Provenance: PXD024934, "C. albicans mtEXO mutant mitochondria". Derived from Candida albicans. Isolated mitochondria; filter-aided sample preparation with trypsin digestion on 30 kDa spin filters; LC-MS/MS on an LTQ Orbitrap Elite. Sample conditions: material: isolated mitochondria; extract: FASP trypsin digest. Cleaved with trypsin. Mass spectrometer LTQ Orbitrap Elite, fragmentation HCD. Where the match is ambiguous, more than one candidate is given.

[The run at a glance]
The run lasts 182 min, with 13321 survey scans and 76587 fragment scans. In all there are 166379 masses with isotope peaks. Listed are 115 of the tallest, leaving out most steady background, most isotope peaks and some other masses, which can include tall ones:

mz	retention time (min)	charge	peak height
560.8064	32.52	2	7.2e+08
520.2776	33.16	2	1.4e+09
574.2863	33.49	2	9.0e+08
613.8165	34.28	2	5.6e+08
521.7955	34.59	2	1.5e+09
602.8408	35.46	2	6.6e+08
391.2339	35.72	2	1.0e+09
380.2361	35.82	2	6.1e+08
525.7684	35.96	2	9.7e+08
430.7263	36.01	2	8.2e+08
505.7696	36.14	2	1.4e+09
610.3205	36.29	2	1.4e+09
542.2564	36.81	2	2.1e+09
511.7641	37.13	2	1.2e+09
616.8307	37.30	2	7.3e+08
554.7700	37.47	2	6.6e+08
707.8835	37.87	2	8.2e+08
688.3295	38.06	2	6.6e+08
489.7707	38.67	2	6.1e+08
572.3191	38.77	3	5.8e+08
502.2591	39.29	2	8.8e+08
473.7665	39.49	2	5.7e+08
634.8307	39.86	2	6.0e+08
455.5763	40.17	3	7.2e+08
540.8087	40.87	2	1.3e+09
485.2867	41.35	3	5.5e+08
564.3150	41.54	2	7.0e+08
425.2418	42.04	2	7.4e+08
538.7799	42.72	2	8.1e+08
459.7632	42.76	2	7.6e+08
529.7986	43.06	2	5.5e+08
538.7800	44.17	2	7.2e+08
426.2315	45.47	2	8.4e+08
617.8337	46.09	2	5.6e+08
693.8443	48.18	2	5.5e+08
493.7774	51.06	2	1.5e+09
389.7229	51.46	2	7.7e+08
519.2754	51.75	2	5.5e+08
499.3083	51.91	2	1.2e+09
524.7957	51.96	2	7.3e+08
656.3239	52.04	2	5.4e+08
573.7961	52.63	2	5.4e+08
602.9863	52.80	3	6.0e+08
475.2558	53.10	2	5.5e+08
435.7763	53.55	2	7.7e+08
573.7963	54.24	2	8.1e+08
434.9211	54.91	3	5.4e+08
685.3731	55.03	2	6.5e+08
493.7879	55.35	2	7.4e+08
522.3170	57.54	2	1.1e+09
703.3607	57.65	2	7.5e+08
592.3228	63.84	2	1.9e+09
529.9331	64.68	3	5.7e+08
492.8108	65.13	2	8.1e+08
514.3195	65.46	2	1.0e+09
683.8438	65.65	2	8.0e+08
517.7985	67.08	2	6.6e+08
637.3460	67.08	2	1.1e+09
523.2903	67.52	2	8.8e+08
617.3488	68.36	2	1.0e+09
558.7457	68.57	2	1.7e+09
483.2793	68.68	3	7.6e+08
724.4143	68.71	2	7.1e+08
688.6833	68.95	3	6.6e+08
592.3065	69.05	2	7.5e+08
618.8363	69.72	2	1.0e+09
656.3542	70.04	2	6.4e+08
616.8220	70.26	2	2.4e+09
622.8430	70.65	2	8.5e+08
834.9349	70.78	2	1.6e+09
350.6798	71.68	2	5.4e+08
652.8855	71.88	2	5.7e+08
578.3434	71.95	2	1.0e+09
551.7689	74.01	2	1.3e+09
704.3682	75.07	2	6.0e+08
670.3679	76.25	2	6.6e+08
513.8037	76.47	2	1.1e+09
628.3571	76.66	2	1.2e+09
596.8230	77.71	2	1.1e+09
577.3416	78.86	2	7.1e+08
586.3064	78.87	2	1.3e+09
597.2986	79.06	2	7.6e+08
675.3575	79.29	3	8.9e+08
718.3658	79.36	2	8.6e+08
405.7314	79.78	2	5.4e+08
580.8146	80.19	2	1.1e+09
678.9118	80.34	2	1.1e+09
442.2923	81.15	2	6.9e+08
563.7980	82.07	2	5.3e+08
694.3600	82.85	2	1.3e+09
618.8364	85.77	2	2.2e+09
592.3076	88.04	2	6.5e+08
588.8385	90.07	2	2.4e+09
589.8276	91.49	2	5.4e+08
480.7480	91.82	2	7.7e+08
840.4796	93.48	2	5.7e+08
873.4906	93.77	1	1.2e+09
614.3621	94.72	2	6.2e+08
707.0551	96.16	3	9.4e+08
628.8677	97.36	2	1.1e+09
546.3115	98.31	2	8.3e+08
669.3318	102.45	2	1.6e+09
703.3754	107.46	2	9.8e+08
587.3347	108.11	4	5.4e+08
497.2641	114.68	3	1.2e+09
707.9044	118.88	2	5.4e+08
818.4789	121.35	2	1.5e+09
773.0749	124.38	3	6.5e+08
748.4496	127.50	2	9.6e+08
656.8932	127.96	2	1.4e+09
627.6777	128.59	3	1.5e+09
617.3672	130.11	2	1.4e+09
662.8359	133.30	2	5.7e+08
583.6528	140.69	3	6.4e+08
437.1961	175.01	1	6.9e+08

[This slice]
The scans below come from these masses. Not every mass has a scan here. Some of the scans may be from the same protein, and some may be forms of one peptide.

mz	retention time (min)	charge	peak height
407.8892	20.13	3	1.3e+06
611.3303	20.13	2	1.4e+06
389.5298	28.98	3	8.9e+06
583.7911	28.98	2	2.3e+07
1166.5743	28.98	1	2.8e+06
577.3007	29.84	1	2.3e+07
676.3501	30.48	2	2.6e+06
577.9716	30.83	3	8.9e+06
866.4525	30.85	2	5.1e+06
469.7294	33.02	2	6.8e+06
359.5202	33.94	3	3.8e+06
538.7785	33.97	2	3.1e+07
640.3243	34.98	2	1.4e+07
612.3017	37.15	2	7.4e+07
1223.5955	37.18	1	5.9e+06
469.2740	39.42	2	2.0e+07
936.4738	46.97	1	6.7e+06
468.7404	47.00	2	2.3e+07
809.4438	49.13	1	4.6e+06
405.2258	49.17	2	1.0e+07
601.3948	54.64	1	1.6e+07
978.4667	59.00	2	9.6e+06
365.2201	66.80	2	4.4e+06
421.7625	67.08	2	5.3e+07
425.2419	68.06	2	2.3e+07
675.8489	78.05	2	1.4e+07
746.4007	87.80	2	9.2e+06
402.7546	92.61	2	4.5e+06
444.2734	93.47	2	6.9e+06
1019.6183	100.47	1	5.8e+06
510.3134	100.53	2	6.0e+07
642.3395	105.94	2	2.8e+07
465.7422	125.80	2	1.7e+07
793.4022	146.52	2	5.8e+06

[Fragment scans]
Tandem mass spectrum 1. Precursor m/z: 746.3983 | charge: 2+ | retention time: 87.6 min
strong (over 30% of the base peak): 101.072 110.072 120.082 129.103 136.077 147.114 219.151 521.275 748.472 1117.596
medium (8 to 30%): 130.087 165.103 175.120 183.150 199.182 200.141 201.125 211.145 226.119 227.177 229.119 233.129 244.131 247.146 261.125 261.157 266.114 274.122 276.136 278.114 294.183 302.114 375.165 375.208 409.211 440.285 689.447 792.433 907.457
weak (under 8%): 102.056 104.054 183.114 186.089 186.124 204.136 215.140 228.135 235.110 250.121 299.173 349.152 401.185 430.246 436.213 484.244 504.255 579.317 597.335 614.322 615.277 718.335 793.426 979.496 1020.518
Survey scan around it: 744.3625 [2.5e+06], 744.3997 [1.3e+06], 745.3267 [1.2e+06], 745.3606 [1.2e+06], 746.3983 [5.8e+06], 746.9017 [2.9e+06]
Matches:
#1 VFQPLN(deam)GTIPYNK (prob. 98%)
Protein: Translation elongation factor EF1B gamma (CAM1, A0A1D8PKC3)
Fragment annotation: 147.11: y(1), 261.16: y(2), 521.28: y(4), 792.43: y(7), 907.46: y(8), 1117.60: y(10), 247.15: b(2), 375.21: b(3), 129.10: y(1)-H2O, 130.09: y(1)-NH3, 244.13: y(2)-NH3, 614.32: y(11)-H2O²⁺, 219.15: a(2), 183.15: int. PL-CO, 201.13: int. LN(deam)-CO, 211.15: int. PL, 215.14: int. TI, 226.12: int. QP, 229.12: int. LN(deam), 233.13: int. PY-CO, 250.12: int. YN-CO, 261.13: int. PY, 276.14: int. FQ, 278.11: int. YN, 484.24: int. PLN(deam)GT, 101.07: imm(Q), 120.08: imm(F), 136.08: imm(Y)

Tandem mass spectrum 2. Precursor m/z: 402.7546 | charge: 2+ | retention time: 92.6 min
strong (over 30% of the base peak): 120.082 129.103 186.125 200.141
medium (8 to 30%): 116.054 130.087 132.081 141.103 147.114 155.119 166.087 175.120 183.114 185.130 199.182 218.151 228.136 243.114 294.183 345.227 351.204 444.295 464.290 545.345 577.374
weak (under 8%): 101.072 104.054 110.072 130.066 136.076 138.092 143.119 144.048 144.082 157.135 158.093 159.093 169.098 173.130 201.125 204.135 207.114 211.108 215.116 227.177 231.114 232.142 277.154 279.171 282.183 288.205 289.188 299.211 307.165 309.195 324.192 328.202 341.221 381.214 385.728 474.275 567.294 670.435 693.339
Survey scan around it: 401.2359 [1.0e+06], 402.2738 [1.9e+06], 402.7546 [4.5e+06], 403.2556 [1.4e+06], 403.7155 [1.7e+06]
Matches:
#1 NLLIGKF (prob. 98%)
Protein: C-8 sterol isomerase ERG2 (ERG2, A0A1D8PCB9)
Fragment annotation: 166.09: y(1), 294.18: y(2), 351.20: y(3), 464.29: y(4), 577.37: y(5), 289.19: y(5)²⁺, 228.14: b(2), 341.22: b(3), 277.15: y(2)-NH3, 211.11: b(2)-NH3, 324.19: b(3)-NH3, 200.14: a(2), 299.21: int. IGK, 120.08: imm(F)

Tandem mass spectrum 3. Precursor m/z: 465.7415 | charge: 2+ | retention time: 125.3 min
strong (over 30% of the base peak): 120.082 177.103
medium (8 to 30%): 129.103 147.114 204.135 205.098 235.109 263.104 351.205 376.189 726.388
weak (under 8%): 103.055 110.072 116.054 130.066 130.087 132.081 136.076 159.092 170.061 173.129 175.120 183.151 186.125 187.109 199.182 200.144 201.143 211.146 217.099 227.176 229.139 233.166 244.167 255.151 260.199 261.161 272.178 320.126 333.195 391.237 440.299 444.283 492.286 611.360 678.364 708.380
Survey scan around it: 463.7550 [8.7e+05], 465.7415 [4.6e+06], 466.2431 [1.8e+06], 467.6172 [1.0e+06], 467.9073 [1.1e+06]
Matches:
#1 GFDFLFGK (prob. 80%)
Protein: Translation elongation factor EF1B gamma (CAM1, A0A1D8PKC3), if the peptide is right
Fragment annotation: 147.11: y(1), 204.14: y(2), 351.21: y(3), 611.36: y(5), 726.39: y(6), 205.10: b(2), 320.13: b(3), 129.10: y(1)-H2O, 130.09: y(1)-NH3, 186.13: y(2)-H2O, 187.11: y(2)-NH3, 333.20: y(3)-H2O, 708.38: y(6)-H2O, 177.10: a(2), 233.17: int. FL-CO, 235.11: int. FD-CO, 261.16: int. FL, 263.10: int. FD, 376.19: int. DFL, 120.08: imm(F)

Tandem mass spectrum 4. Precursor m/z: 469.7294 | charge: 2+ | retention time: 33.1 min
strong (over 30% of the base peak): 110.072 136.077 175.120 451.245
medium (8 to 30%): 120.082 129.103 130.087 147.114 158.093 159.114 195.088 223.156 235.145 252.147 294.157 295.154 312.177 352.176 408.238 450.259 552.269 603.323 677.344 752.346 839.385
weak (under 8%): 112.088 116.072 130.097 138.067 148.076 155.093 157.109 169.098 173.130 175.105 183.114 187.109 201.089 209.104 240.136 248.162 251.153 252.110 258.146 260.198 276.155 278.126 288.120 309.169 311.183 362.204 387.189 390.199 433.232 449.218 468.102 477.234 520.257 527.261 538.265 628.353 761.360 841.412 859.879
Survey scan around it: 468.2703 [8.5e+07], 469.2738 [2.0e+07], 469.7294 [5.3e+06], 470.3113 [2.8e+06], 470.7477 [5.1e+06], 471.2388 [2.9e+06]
Matches:
#1 VSAEFEEK (prob. 99%)
Protein: Long-chain fatty acid transporter (ACB1, A0A1D8PQN3)
Fragment annotation: 147.11: y(1), 276.16: y(2), 552.27: y(4), 752.35: y(6), 839.39: y(7), 187.11: b(2), 258.15: b(3), 387.19: b(4), 129.10: y(1)-H2O, 130.09: y(1)-NH3, 169.10: b(2)-H2O, 240.14: b(3)-H2O, 159.11: a(2), 120.08: imm(F)

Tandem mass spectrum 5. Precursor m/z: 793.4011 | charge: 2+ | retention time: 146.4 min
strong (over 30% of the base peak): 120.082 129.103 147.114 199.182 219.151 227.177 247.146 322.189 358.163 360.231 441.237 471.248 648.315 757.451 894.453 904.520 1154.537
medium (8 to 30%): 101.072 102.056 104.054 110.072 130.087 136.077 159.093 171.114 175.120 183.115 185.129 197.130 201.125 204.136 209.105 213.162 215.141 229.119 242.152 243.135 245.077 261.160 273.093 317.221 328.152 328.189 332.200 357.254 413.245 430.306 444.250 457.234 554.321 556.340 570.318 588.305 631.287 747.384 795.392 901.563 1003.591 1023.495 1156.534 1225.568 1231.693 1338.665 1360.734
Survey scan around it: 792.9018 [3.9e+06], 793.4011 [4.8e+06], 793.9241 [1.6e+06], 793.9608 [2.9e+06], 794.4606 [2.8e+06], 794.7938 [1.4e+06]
Matches:
#1 VFLAMEFVPGGDFR at M+1 (prob. 99%)
Protein: Cell cycle protein kinase DBF2 (DBF2, Q59KM8)
Fragment annotation: 175.12: y(1), 322.19: y(2), 648.32: y(6), 747.38: y(7), 894.45: y(8), 1023.50: y(9), 1154.54: y(10), 1225.57: y(11), 1338.67: y(12), 247.15: b(2), 360.23: b(3), 631.29: y(6)-NH3, 219.15: a(2), 332.20: int. FLA, 102.06: imm(E), 104.05: imm(M), 120.08: imm(F)

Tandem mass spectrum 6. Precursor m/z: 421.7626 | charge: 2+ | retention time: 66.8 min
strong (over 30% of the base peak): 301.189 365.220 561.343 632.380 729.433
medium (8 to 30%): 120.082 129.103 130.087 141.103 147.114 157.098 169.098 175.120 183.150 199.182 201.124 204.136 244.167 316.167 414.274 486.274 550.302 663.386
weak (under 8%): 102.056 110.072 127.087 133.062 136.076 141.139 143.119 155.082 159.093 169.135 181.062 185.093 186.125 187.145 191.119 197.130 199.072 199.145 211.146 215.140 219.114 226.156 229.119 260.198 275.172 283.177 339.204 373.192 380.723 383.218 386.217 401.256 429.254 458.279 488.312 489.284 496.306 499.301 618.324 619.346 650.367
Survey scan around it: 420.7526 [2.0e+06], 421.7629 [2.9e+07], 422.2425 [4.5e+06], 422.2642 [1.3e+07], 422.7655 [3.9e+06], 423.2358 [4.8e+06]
Matches:
#1 IPAFIGPK (prob. 99%)
Protein: Translation elongation factor EF1B gamma (CAM1, A0A1D8PKC3)
Fragment annotation: 147.11: y(1), 244.17: y(2), 301.19: y(3), 414.27: y(4), 561.34: y(5), 632.38: y(6), 729.43: y(7), 365.22: y(7)²⁺, 211.15: b(2), 429.25: b(4), 129.10: y(1)-H2O, 130.09: y(1)-NH3, 226.16: y(2)-H2O, 283.18: y(3)-H2O, 183.15: a(2), 401.26: a(4), 127.09: int. GP-CO, 141.10: int. PA-CO, 155.08: int. GP, 169.10: int. PA, 191.12: int. AF-CO, 219.11: int. AF, 316.17: int. PAF, 486.27: int. PAFIG, 120.08: imm(F)

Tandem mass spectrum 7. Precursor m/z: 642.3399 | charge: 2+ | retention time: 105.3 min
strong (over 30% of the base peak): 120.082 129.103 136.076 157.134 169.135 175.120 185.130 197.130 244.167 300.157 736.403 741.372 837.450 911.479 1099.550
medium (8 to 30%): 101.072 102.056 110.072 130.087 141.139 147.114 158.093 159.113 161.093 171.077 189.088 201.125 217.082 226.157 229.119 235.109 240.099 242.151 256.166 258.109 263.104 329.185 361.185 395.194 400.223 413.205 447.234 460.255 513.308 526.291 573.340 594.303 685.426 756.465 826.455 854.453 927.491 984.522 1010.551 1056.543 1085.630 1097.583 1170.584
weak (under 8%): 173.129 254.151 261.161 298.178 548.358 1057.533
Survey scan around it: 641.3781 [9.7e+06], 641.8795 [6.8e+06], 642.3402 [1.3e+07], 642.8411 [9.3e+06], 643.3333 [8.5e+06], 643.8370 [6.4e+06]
Matches:
#1 LADFTYLVGER (prob. 99%)
Protein: Translation elongation factor EF1B gamma (CAM1, A0A1D8PKC3)
Fragment annotation: 175.12: y(1), 361.19: y(3), 460.26: y(4), 573.34: y(5), 736.40: y(6), 837.45: y(7), 984.52: y(8), 1099.55: y(9), 1170.58: y(10), 185.13: b(2), 300.16: b(3), 158.09: y(1)-NH3, 157.13: a(2), 102.06: imm(E), 120.08: imm(F), 136.08: imm(Y)
Looks chimeric with: TSSVGLFFGAGSR (2+, m/z 643.33): 189.09: b(2), 447.23: y(5), 594.30: y(6), 741.37: y(7), 854.45: y(8), 911.48: y(9), 1010.55: y(10), 1097.58: y(11)

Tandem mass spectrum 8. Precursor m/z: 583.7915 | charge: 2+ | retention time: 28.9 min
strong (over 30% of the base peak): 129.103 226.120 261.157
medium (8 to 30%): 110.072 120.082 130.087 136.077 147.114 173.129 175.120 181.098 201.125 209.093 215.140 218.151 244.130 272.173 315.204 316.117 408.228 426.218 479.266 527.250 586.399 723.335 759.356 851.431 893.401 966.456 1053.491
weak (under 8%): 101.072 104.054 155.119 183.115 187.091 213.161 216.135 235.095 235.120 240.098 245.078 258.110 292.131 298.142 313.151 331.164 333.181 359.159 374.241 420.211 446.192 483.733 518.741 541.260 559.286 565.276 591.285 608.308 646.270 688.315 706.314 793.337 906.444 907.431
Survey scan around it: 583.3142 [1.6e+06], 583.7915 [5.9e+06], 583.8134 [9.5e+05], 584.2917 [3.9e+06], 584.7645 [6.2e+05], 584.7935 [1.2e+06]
Matches:
#1 LSDKDEAFNK (prob. 99%)
Protein: Translation elongation factor EF1B gamma (CAM1, A0A1D8PKC3)
Fragment annotation: 147.11: y(1), 261.16: y(2), 408.23: y(3), 479.27: y(4), 608.31: y(5), 723.34: y(6), 851.43: y(7), 426.22: y(7)²⁺, 966.46: y(8), 483.73: y(8)²⁺, 1053.49: y(9), 527.25: y(9)²⁺, 201.13: b(2), 688.32: b(6), 759.36: b(7), 129.10: y(1)-H2O, 130.09: y(1)-NH3, 244.13: y(2)-NH3, 591.29: y(5)-NH3, 706.31: y(6)-NH3, 518.74: y(9)-NH3²⁺, 183.12: b(2)-H2O, 298.14: b(3)-H2O, 541.26: b(5)-H2O, 173.13: a(2), 245.08: int. DE, 313.15: int. SDK-H2O, 316.12: int. DEA, 331.16: int. SDK, 359.16: int. DKD, 446.19: int. SDKD, 120.08: imm(F)

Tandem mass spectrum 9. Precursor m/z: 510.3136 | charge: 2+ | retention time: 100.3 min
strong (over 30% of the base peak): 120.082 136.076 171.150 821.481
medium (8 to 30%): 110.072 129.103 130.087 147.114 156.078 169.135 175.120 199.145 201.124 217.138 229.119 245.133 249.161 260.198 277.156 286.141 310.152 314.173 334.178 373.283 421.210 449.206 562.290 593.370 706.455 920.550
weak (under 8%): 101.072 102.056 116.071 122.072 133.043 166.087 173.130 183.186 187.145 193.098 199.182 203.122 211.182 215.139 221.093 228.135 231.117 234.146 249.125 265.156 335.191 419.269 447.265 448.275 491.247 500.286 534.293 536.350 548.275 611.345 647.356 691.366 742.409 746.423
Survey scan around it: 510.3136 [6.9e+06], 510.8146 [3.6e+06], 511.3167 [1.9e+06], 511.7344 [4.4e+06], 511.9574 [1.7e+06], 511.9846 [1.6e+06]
Matches:
#1 VVDIGYLIK (prob. 99%)
Protein: Kynurenine 3-monooxygenase (BNA4, Q5A7M3)
Fragment annotation: 147.11: y(1), 260.20: y(2), 373.28: y(3), 536.35: y(4), 593.37: y(5), 706.46: y(6), 821.48: y(7), 920.55: y(8), 199.15: b(2), 314.17: b(3), 129.10: y(1)-H2O, 130.09: y(1)-NH3, 171.15: a(2), 193.10: int. GY-CO, 201.12: int. DI-CO, 221.09: int. GY, 229.12: int. DI, 249.16: int. YL-CO, 277.16: int. YL, 286.14: int. DIG, 334.18: int. IGY, 447.27: int. IGYL, 449.21: int. DIGY, 136.08: imm(Y)

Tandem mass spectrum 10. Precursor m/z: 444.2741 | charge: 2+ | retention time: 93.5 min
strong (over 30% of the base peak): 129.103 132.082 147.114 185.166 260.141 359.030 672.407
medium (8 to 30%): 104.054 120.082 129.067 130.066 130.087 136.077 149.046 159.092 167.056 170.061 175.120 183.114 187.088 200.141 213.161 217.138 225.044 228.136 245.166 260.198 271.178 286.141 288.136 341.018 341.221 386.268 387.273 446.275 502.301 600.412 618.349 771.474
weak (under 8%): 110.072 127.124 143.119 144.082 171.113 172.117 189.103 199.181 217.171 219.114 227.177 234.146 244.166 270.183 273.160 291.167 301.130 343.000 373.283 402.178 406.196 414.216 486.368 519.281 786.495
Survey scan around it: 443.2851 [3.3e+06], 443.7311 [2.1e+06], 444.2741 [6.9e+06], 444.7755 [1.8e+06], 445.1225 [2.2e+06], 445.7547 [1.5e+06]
Matches:
#1 TWNLIIK (prob. 99%)
Protein: Cell cycle protein kinase DBF2 (DBF2, Q59KM8)
Fragment annotation: 147.11: y(1), 260.20: y(2), 373.28: y(3), 486.37: y(4), 600.41: y(5), 786.50: y(6), 288.14: b(2), 402.18: b(3), 129.10: y(1)-H2O, 130.09: y(1)-NH3, 260.14: a(2), 159.09: imm(W)
Looks chimeric with: LVGLDVLR (2+, m/z 442.78): 175.12: y(1), 213.16: b(2), 270.18: b(3), 387.27: y(3), 502.30: y(4), 672.41: y(6), 771.47: y(7)

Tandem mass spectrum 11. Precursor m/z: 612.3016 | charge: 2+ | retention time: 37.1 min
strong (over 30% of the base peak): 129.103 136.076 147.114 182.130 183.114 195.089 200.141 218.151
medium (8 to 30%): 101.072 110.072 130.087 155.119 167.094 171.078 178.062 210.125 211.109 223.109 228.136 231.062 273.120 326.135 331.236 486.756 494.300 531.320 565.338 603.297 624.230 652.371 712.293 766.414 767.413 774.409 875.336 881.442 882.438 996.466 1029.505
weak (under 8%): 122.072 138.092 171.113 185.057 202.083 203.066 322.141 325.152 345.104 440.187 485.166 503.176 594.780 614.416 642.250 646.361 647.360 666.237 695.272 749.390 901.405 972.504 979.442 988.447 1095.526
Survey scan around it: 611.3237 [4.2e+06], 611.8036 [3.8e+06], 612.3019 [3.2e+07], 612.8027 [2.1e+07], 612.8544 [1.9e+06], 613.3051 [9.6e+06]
Matches:
#1 QVDDNSAYLAK (prob. 99%)
Protein: Translation elongation factor EF1B gamma (CAM1, A0A1D8PKC3)
Fragment annotation: 147.11: y(1), 218.15: y(2), 331.24: y(3), 494.30: y(4), 565.34: y(5), 652.37: y(6), 766.41: y(7), 881.44: y(8), 996.47: y(9), 228.14: b(2), 129.10: y(1)-H2O, 130.09: y(1)-NH3, 749.39: y(7)-NH3, 979.44: y(9)-NH3, 210.13: b(2)-H2O, 211.11: b(2)-NH3, 325.15: b(3)-H2O, 326.14: b(3)-NH3, 712.29: b(7)-H2O, 988.45: b(9)-H2O, 101.07: a(1), 200.14: a(2), 603.30: precursor-H2O²⁺, 202.08: int. NS, 203.07: int. DD-CO, 231.06: int. DD, 273.12: int. NSA, 322.14: int. SAY, 345.10: int. DDN, 136.08: imm(Y)

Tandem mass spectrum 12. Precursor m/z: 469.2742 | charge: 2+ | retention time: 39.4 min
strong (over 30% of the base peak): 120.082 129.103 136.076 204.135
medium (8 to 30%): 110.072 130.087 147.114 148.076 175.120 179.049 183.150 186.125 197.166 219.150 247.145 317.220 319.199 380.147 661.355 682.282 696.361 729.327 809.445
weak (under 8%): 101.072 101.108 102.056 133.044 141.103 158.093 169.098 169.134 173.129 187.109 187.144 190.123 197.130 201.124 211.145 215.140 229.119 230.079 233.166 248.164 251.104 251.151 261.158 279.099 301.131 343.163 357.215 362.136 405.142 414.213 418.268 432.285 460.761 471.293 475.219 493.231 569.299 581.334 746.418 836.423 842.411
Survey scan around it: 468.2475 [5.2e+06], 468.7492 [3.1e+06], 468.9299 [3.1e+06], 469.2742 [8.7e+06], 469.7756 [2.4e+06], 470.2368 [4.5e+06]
Matches:
#1 KLDYTLGK (prob. 99%)
Protein: Kynurenine 3-monooxygenase (BNA4, Q5A7M3)
Fragment annotation: 147.11: y(1), 204.14: y(2), 317.22: y(3), 418.27: y(4), 581.33: y(5), 696.36: y(6), 809.45: y(7), 357.22: b(3), 129.10: y(1)-H2O, 130.09: y(1)-NH3, 186.13: y(2)-H2O, 187.11: y(2)-NH3, 201.12: y(4)-NH3²⁺, 101.11: a(1), 460.76: precursor-NH3²⁺, 362.14: int. DYT-H2O, 380.15: int. DYT, 493.23: int. LDYT, 136.08: imm(Y)

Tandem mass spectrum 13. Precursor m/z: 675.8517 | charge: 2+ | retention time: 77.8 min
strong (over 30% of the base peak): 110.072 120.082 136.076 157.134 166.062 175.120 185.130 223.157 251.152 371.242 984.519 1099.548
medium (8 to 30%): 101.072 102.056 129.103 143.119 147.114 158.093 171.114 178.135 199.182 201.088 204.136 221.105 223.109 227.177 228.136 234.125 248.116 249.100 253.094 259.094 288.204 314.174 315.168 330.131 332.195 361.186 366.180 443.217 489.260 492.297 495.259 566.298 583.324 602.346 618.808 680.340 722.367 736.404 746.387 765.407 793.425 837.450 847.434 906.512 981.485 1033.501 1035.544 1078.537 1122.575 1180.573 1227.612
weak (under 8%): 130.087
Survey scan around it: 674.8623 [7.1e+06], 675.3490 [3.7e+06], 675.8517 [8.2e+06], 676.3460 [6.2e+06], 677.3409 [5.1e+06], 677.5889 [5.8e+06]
Matches:
#1 LHDFTYLVGER at M+1 (prob. 99%)
Protein: a variant or close relative of Translation elongation factor EF1B gamma (CAM1, A0A1D8PKC3)
Fragment annotation: 175.12: y(1), 361.19: y(3), 736.40: y(6), 837.45: y(7), 984.52: y(8), 1099.55: y(9), 618.81: y(10)²⁺, 251.15: b(2), 366.18: b(3), 495.26: b(8)²⁺, 158.09: y(1)-NH3, 223.16: a(2), 253.09: int. HD, 102.06: imm(E), 110.07: imm(H), 120.08: imm(F), 136.08: imm(Y)

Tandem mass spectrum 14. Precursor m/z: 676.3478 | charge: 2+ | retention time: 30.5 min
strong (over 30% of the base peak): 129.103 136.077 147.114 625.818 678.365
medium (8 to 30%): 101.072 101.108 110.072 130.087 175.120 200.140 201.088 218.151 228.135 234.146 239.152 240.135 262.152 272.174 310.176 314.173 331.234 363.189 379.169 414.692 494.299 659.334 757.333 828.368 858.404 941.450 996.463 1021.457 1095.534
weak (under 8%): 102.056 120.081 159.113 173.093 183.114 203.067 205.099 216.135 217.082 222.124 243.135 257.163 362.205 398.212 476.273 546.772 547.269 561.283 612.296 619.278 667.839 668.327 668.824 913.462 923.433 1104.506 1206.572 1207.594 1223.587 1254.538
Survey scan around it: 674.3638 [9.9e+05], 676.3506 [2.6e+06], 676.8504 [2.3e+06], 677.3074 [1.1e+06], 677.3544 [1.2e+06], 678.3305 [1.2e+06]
Relative to scan 11, this peptide measures about 128.09 Da heavier. Recurring here: scan 11's y(1), y(2), y(3), y(4) and y(9).
Matches:
#1 KQVDDNSAYLAK (prob. 99%)
Protein: Translation elongation factor EF1B gamma (CAM1, A0A1D8PKC3)
Fragment annotation: 147.11: y(1), 218.15: y(2), 331.23: y(3), 494.30: y(4), 996.46: y(9), 1095.53: y(10), 1223.59: y(11), 612.30: y(11)²⁺, 257.16: b(2), 858.40: b(8), 1021.46: b(9), 129.10: y(1)-H2O, 130.09: y(1)-NH3, 200.14: y(2)-H2O, 1206.57: y(11)-NH3, 239.15: b(2)-H2O, 240.14: b(2)-NH3, 101.11: a(1), 667.84: precursor-NH3²⁺, 101.07: imm(Q), 136.08: imm(Y)

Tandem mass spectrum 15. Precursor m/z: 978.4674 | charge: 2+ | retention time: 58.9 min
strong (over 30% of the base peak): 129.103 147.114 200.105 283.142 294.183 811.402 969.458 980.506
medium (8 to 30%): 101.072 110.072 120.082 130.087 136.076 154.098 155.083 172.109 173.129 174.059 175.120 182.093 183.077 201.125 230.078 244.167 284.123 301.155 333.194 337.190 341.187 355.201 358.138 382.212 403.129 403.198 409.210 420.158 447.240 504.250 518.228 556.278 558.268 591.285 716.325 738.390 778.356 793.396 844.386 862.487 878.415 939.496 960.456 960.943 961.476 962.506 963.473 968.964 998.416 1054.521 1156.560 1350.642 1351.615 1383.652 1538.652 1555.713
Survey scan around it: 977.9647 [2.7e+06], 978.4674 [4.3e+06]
Matches:
#1 QATVGDNNTDKPGTFDFK at M+1 (prob. 99%)
Protein: Long-chain fatty acid transporter (ACB1, A0A1D8PQN3)
Fragment annotation: 147.11: y(1), 294.18: y(2), 409.21: y(3), 556.28: y(4), 811.40: y(7), 939.50: y(8), 1054.52: y(9), 1383.65: y(12), 1555.71: y(14), 778.36: y(14)²⁺, 878.42: y(16)²⁺, 200.11: b(2), 301.16: b(3), 129.10: y(1)-H2O, 130.09: y(1)-NH3, 793.40: y(7)-H2O, 182.09: b(2)-H2O, 183.08: b(2)-NH3, 283.14: b(3)-H2O, 284.12: b(3)-NH3, 382.21: b(4)-H2O, 998.42: b(10)-H2O, 101.07: a(1), 172.11: a(2), 968.96: precursor-H2O²⁺, 969.46: precursor-NH3²⁺, 155.08: int. PG, 173.13: int. TV-CO, 201.13: int. TV, 230.08: int. DN, 403.20: int. PGTF, 518.23: int. PGTFD, 120.08: imm(F)

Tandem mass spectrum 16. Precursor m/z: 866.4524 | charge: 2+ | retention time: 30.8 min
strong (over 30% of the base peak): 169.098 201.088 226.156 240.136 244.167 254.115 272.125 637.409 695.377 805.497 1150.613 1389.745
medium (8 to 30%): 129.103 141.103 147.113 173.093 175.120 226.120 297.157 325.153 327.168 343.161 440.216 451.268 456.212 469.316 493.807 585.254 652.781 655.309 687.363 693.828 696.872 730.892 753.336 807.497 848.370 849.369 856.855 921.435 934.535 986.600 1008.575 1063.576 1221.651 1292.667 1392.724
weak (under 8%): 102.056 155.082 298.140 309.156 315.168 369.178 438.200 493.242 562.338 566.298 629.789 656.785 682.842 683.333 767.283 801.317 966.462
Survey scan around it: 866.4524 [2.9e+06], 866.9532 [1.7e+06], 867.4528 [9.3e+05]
Matches:
#1 EAAAPAASEEPAPAPKPK (prob. 99%)
Protein: Translation elongation factor EF1B gamma (CAM1, A0A1D8PKC3)
Fragment annotation: 147.11: y(1), 244.17: y(2), 469.32: y(4), 637.41: y(6), 805.50: y(8), 934.54: y(9), 1063.58: y(10), 1150.61: y(11), 1221.65: y(12), 1389.75: y(14), 695.38: y(14)²⁺, 730.89: y(15)²⁺, 201.09: b(2), 272.13: b(3), 343.16: b(4), 440.22: b(5), 129.10: y(1)-H2O, 226.16: y(2)-H2O, 254.12: b(3)-H2O, 325.15: b(4)-H2O, 493.24: b(6)-H2O, 102.06: a(1), 173.09: a(2), 315.17: a(4), 141.10: int. AP-CO, 169.10: int. AP, 240.14: int. AAP, 298.14: int. EPA, 327.17: int. PAAS, 456.21: int. PAASE, 562.34: int. PAPAPK, 585.25: int. PAASEE

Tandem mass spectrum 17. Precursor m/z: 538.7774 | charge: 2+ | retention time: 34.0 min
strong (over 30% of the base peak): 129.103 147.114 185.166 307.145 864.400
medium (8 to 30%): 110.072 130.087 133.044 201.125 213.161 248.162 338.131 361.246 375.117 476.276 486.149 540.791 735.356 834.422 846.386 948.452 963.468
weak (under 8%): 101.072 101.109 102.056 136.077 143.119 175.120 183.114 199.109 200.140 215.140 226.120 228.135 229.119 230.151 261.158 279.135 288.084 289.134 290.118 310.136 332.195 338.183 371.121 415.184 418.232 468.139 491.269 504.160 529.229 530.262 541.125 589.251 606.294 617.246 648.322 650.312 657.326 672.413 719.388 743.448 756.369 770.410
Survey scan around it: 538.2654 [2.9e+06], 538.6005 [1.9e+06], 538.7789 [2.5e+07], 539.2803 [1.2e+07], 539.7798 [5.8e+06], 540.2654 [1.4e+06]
Matches:
#1 KNDLDAIC(cam)K (prob. 99%)
Protein: Kynurenine 3-monooxygenase (BNA4, Q5A7M3)
Fragment annotation: 147.11: y(1), 307.15: y(2), 491.27: y(4), 606.29: y(5), 948.45: y(8), 657.33: b(6), 770.41: b(7), 129.10: y(1)-H2O, 130.09: y(1)-NH3, 289.13: y(2)-H2O, 290.12: y(2)-NH3, 226.12: b(2)-NH3, 101.11: a(1), 530.26: precursor-NH3²⁺, 133.04: imm(C(cam))

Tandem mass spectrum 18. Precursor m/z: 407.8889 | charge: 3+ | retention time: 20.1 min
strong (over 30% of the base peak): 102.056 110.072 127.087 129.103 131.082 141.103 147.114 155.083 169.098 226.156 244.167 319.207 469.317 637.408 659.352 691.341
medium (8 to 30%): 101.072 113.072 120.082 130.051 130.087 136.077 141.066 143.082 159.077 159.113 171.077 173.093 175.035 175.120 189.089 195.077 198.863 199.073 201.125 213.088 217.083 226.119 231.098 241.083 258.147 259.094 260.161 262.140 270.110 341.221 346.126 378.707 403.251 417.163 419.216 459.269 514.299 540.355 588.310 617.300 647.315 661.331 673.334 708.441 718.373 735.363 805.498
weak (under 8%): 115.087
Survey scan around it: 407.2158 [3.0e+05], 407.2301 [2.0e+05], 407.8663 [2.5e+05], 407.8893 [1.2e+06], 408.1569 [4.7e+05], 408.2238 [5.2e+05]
Relative to scan 16, this peptide measures about 510.25 Da lighter. The peaks in common include scan 16's y(1), y(2), y(4), y(6) and y(8).
Matches:
#1 ASEEPAPAPKPK (prob. 99%)
Protein: Translation elongation factor EF1B gamma (CAM1, A0A1D8PKC3)
Fragment annotation: 147.11: y(1), 244.17: y(2), 469.32: y(4), 540.36: y(5), 637.41: y(6), 319.21: y(6)²⁺, 708.44: y(7), 805.50: y(8), 403.25: y(8)²⁺, 159.08: b(2), 417.16: b(4), 129.10: y(1)-H2O, 130.09: y(1)-NH3, 226.16: y(2)-H2O, 141.07: b(2)-H2O, 270.11: b(3)-H2O, 131.08: a(2), 346.13: int. SEE, 102.06: imm(E)

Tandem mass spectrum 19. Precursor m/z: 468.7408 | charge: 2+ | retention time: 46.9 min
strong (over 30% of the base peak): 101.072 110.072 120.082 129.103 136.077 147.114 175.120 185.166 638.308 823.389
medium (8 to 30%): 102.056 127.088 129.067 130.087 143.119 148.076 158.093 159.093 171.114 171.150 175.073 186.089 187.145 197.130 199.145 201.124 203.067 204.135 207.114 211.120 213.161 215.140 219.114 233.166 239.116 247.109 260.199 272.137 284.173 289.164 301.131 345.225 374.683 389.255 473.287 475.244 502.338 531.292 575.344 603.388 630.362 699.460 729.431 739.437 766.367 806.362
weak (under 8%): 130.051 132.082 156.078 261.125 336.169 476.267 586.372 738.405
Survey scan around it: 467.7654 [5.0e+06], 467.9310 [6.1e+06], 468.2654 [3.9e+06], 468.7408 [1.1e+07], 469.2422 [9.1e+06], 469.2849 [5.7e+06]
Matches:
#1 LGQYWNR (prob. 99%)
Protein: Kynurenine 3-monooxygenase (BNA4, Q5A7M3)
Fragment annotation: 175.12: y(1), 289.16: y(2), 475.24: y(3), 638.31: y(4), 766.37: y(5), 823.39: y(6), 171.11: b(2), 158.09: y(1)-NH3, 272.14: y(2)-NH3, 806.36: y(6)-NH3, 143.12: a(2), 101.07: imm(Q), 136.08: imm(Y), 159.09: imm(W)

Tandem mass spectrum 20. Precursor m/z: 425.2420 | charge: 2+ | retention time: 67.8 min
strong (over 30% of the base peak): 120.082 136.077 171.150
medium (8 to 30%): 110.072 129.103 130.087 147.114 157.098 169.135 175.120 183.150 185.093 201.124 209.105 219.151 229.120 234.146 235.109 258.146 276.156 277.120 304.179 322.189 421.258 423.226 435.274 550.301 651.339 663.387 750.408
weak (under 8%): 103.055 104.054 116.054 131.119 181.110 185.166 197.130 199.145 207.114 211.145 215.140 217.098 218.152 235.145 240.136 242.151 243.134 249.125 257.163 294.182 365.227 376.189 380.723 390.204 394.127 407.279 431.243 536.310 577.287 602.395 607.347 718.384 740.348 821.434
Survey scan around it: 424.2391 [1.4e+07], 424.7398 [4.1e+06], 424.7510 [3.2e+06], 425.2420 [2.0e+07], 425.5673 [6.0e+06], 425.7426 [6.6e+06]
Matches:
#1 VVDIFEK (prob. 99%)
Protein: Translation elongation factor EF1B gamma (CAM1, A0A1D8PKC3)
Fragment annotation: 147.11: y(1), 276.16: y(2), 423.23: y(3), 536.31: y(4), 651.34: y(5), 750.41: y(6), 199.15: b(2), 129.10: y(1)-H2O, 130.09: y(1)-NH3, 258.15: y(2)-H2O, 171.15: a(2), 376.19: int. DIF, 390.20: int. IFE, 120.08: imm(F)
Looks chimeric with: HALIVYDDLSK (3+, m/z 425.23): 209.11: b(2), 234.15: y(2), 322.19: b(3), 435.27: b(4), 577.29: y(5), 740.35: y(6)

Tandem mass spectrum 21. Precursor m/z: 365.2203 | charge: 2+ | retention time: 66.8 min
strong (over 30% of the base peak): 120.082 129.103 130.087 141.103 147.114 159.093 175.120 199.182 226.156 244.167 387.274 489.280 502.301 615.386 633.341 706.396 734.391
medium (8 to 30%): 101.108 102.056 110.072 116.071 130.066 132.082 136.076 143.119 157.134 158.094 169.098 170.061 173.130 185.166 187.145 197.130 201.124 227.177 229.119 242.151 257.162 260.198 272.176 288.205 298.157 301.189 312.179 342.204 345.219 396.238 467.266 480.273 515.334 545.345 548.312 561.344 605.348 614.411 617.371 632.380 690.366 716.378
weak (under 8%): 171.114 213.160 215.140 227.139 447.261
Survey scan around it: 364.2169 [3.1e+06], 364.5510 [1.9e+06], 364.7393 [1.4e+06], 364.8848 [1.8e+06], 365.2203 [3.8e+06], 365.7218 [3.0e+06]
Against scan 6, this peptide measures about 113.08 Da lighter. Shared peaks include scan 6's y(1), y(2), y(3), y(5) and y(6).
Matches:
#1 PAFIGPK (prob. 95%)
Protein: Translation elongation factor EF1B gamma (CAM1, A0A1D8PKC3)
Fragment annotation: 147.11: y(1), 244.17: y(2), 301.19: y(3), 561.34: y(5), 632.38: y(6), 169.10: b(2), 129.10: y(1)-H2O, 130.09: y(1)-NH3, 226.16: y(2)-H2O, 227.14: y(2)-NH3, 298.16: b(3)-H2O, 141.10: a(2), 101.11: imm(K), 120.08: imm(F)

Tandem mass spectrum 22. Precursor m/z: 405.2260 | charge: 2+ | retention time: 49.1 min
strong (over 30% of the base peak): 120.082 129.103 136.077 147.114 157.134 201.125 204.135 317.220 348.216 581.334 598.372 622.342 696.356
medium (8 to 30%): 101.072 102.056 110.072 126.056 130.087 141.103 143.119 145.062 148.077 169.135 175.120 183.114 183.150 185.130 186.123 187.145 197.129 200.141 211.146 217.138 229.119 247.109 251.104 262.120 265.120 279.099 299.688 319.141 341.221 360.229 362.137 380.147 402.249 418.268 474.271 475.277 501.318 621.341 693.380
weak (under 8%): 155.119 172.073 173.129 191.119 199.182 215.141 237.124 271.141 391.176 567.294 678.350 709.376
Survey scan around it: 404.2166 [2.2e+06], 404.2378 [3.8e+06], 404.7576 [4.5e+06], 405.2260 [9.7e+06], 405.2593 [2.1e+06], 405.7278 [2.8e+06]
Relative to scan 12, this peptide measures about 128.10 Da lighter. The peaks in common include that scan's y(1), y(2), y(3), y(4), y(5) and y(6). Shifted by that mass: scan 12's b(3) to 229.12 (b(2) here).
Matches:
#1 LDYTLGK (prob. 99%)
Protein: Kynurenine 3-monooxygenase (BNA4, Q5A7M3)
Fragment annotation: 147.11: y(1), 204.14: y(2), 317.22: y(3), 418.27: y(4), 581.33: y(5), 696.36: y(6), 229.12: b(2), 129.10: y(1)-H2O, 130.09: y(1)-NH3, 678.35: y(6)-H2O, 201.13: a(2), 362.14: int. DYT-H2O, 380.15: int. DYT, 136.08: imm(Y)

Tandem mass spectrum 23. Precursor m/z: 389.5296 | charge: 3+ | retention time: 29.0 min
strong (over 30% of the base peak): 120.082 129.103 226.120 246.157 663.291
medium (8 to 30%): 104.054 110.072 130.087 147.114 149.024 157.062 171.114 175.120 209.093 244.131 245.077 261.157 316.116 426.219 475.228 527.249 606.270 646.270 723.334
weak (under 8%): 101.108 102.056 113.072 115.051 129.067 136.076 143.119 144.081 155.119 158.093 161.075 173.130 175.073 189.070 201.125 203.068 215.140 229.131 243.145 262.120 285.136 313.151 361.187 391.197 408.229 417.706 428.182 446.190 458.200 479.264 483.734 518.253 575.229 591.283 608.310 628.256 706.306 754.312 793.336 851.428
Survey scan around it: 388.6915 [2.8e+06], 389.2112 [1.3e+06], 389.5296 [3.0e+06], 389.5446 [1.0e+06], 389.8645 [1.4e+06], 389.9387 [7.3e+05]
Same neutral mass as scan 8, in a different charge state and at about the same time. The peaks in common include scan 8's y(3), y(4), y(5), y(6), y(7), y(7)²⁺, y(8)²⁺ and y(9)²⁺.
Matches:
#1 LSDKDEAFNK (prob. 99%)
Protein: Translation elongation factor EF1B gamma (CAM1, A0A1D8PKC3)
Fragment annotation: 147.11: y(1), 261.16: y(2), 408.23: y(3), 479.26: y(4), 608.31: y(5), 723.33: y(6), 851.43: y(7), 426.22: y(7)²⁺, 483.73: y(8)²⁺, 527.25: y(9)²⁺, 201.13: b(2), 129.10: y(1)-H2O, 130.09: y(1)-NH3, 243.15: y(2)-H2O, 244.13: y(2)-NH3, 391.20: y(3)-NH3, 591.28: y(5)-NH3, 706.31: y(6)-NH3, 417.71: y(7)-NH3²⁺, 173.13: a(2), 316.12: int. DEA, 446.19: int. SDKD, 101.11: imm(K), 102.06: imm(E), 120.08: imm(F)

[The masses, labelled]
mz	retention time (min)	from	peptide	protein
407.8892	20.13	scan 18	ASEEPAPAPKPK	CAM1
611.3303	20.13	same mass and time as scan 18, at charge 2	ASEEPAPAPKPK	CAM1
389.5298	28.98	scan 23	LSDKDEAFNK	CAM1
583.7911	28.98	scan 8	LSDKDEAFNK	CAM1
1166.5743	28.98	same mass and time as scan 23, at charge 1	LSDKDEAFNK	CAM1
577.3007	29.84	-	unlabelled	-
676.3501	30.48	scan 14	KQVDDNSAYLAK	CAM1
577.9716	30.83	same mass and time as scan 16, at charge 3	EAAAPAASEEPAPAPKPK	CAM1
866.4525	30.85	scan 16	EAAAPAASEEPAPAPKPK	CAM1
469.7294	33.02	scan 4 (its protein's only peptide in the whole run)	VSAEFEEK	ACB1 (rests on one peptide)
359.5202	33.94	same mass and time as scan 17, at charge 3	KNDLDAIC(cam)K	BNA4
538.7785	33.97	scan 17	KNDLDAIC(cam)K	BNA4
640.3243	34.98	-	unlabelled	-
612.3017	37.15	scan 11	QVDDNSAYLAK	CAM1
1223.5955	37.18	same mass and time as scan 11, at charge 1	QVDDNSAYLAK	CAM1
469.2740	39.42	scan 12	KLDYTLGK	BNA4
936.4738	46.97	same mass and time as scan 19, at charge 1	LGQYWNR	BNA4
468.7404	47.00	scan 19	LGQYWNR	BNA4
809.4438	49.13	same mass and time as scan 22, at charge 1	LDYTLGK	BNA4
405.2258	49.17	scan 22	LDYTLGK	BNA4
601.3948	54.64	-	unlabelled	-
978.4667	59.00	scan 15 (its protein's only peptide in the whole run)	QATVGDNNTDKPGTFDFK at M+1	ACB1 (rests on one peptide)
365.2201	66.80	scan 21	PAFIGPK	CAM1
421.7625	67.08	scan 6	IPAFIGPK	CAM1
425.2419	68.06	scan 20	VVDIFEK	CAM1
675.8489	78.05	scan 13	LHDFTYLVGER at M+1	a variant or close relative of CAM1
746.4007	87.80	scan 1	VFQPLN(deam)GTIPYNK	CAM1
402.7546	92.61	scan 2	NLLIGKF	ERG2
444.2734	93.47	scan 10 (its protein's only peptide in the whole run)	TWNLIIK	DBF2 (rests on one peptide)
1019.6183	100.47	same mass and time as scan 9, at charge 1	VVDIGYLIK	BNA4
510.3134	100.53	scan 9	VVDIGYLIK	BNA4
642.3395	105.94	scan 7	LADFTYLVGER	CAM1
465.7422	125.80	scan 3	GFDFLFGK (uncertain)	CAM1, if the peptide is right
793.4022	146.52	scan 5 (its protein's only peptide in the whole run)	VFLAMEFVPGGDFR at M+1	DBF2 (rests on one peptide)

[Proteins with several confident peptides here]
- Scans 1, 6, 7, 8, 11, 13, 14, 16, 18, 20, 21 and 23: 11 peptides of Translation elongation factor EF1B gamma (CAM1, A0A1D8PKC3) or of its close relatives. Scan 3 may belong here too.
- Scans 4 and 15: 2 peptides of Long-chain fatty acid transporter (ACB1, A0A1D8PQN3). These scans cover residues 2-9 and 34-51 of its 86 residues.
- Scans 5 and 10: 2 peptides of Cell cycle protein kinase DBF2 (DBF2, Q59KM8). These scans cover residues 313-326 and 530-536 of its 710 residues.
- Scans 9, 12, 17, 19 and 22: 5 peptides of Kynurenine 3-monooxygenase (BNA4, Q5A7M3). These scans cover residues 356-364, 377-385, 387-394 and 448-454 of its 456 residues.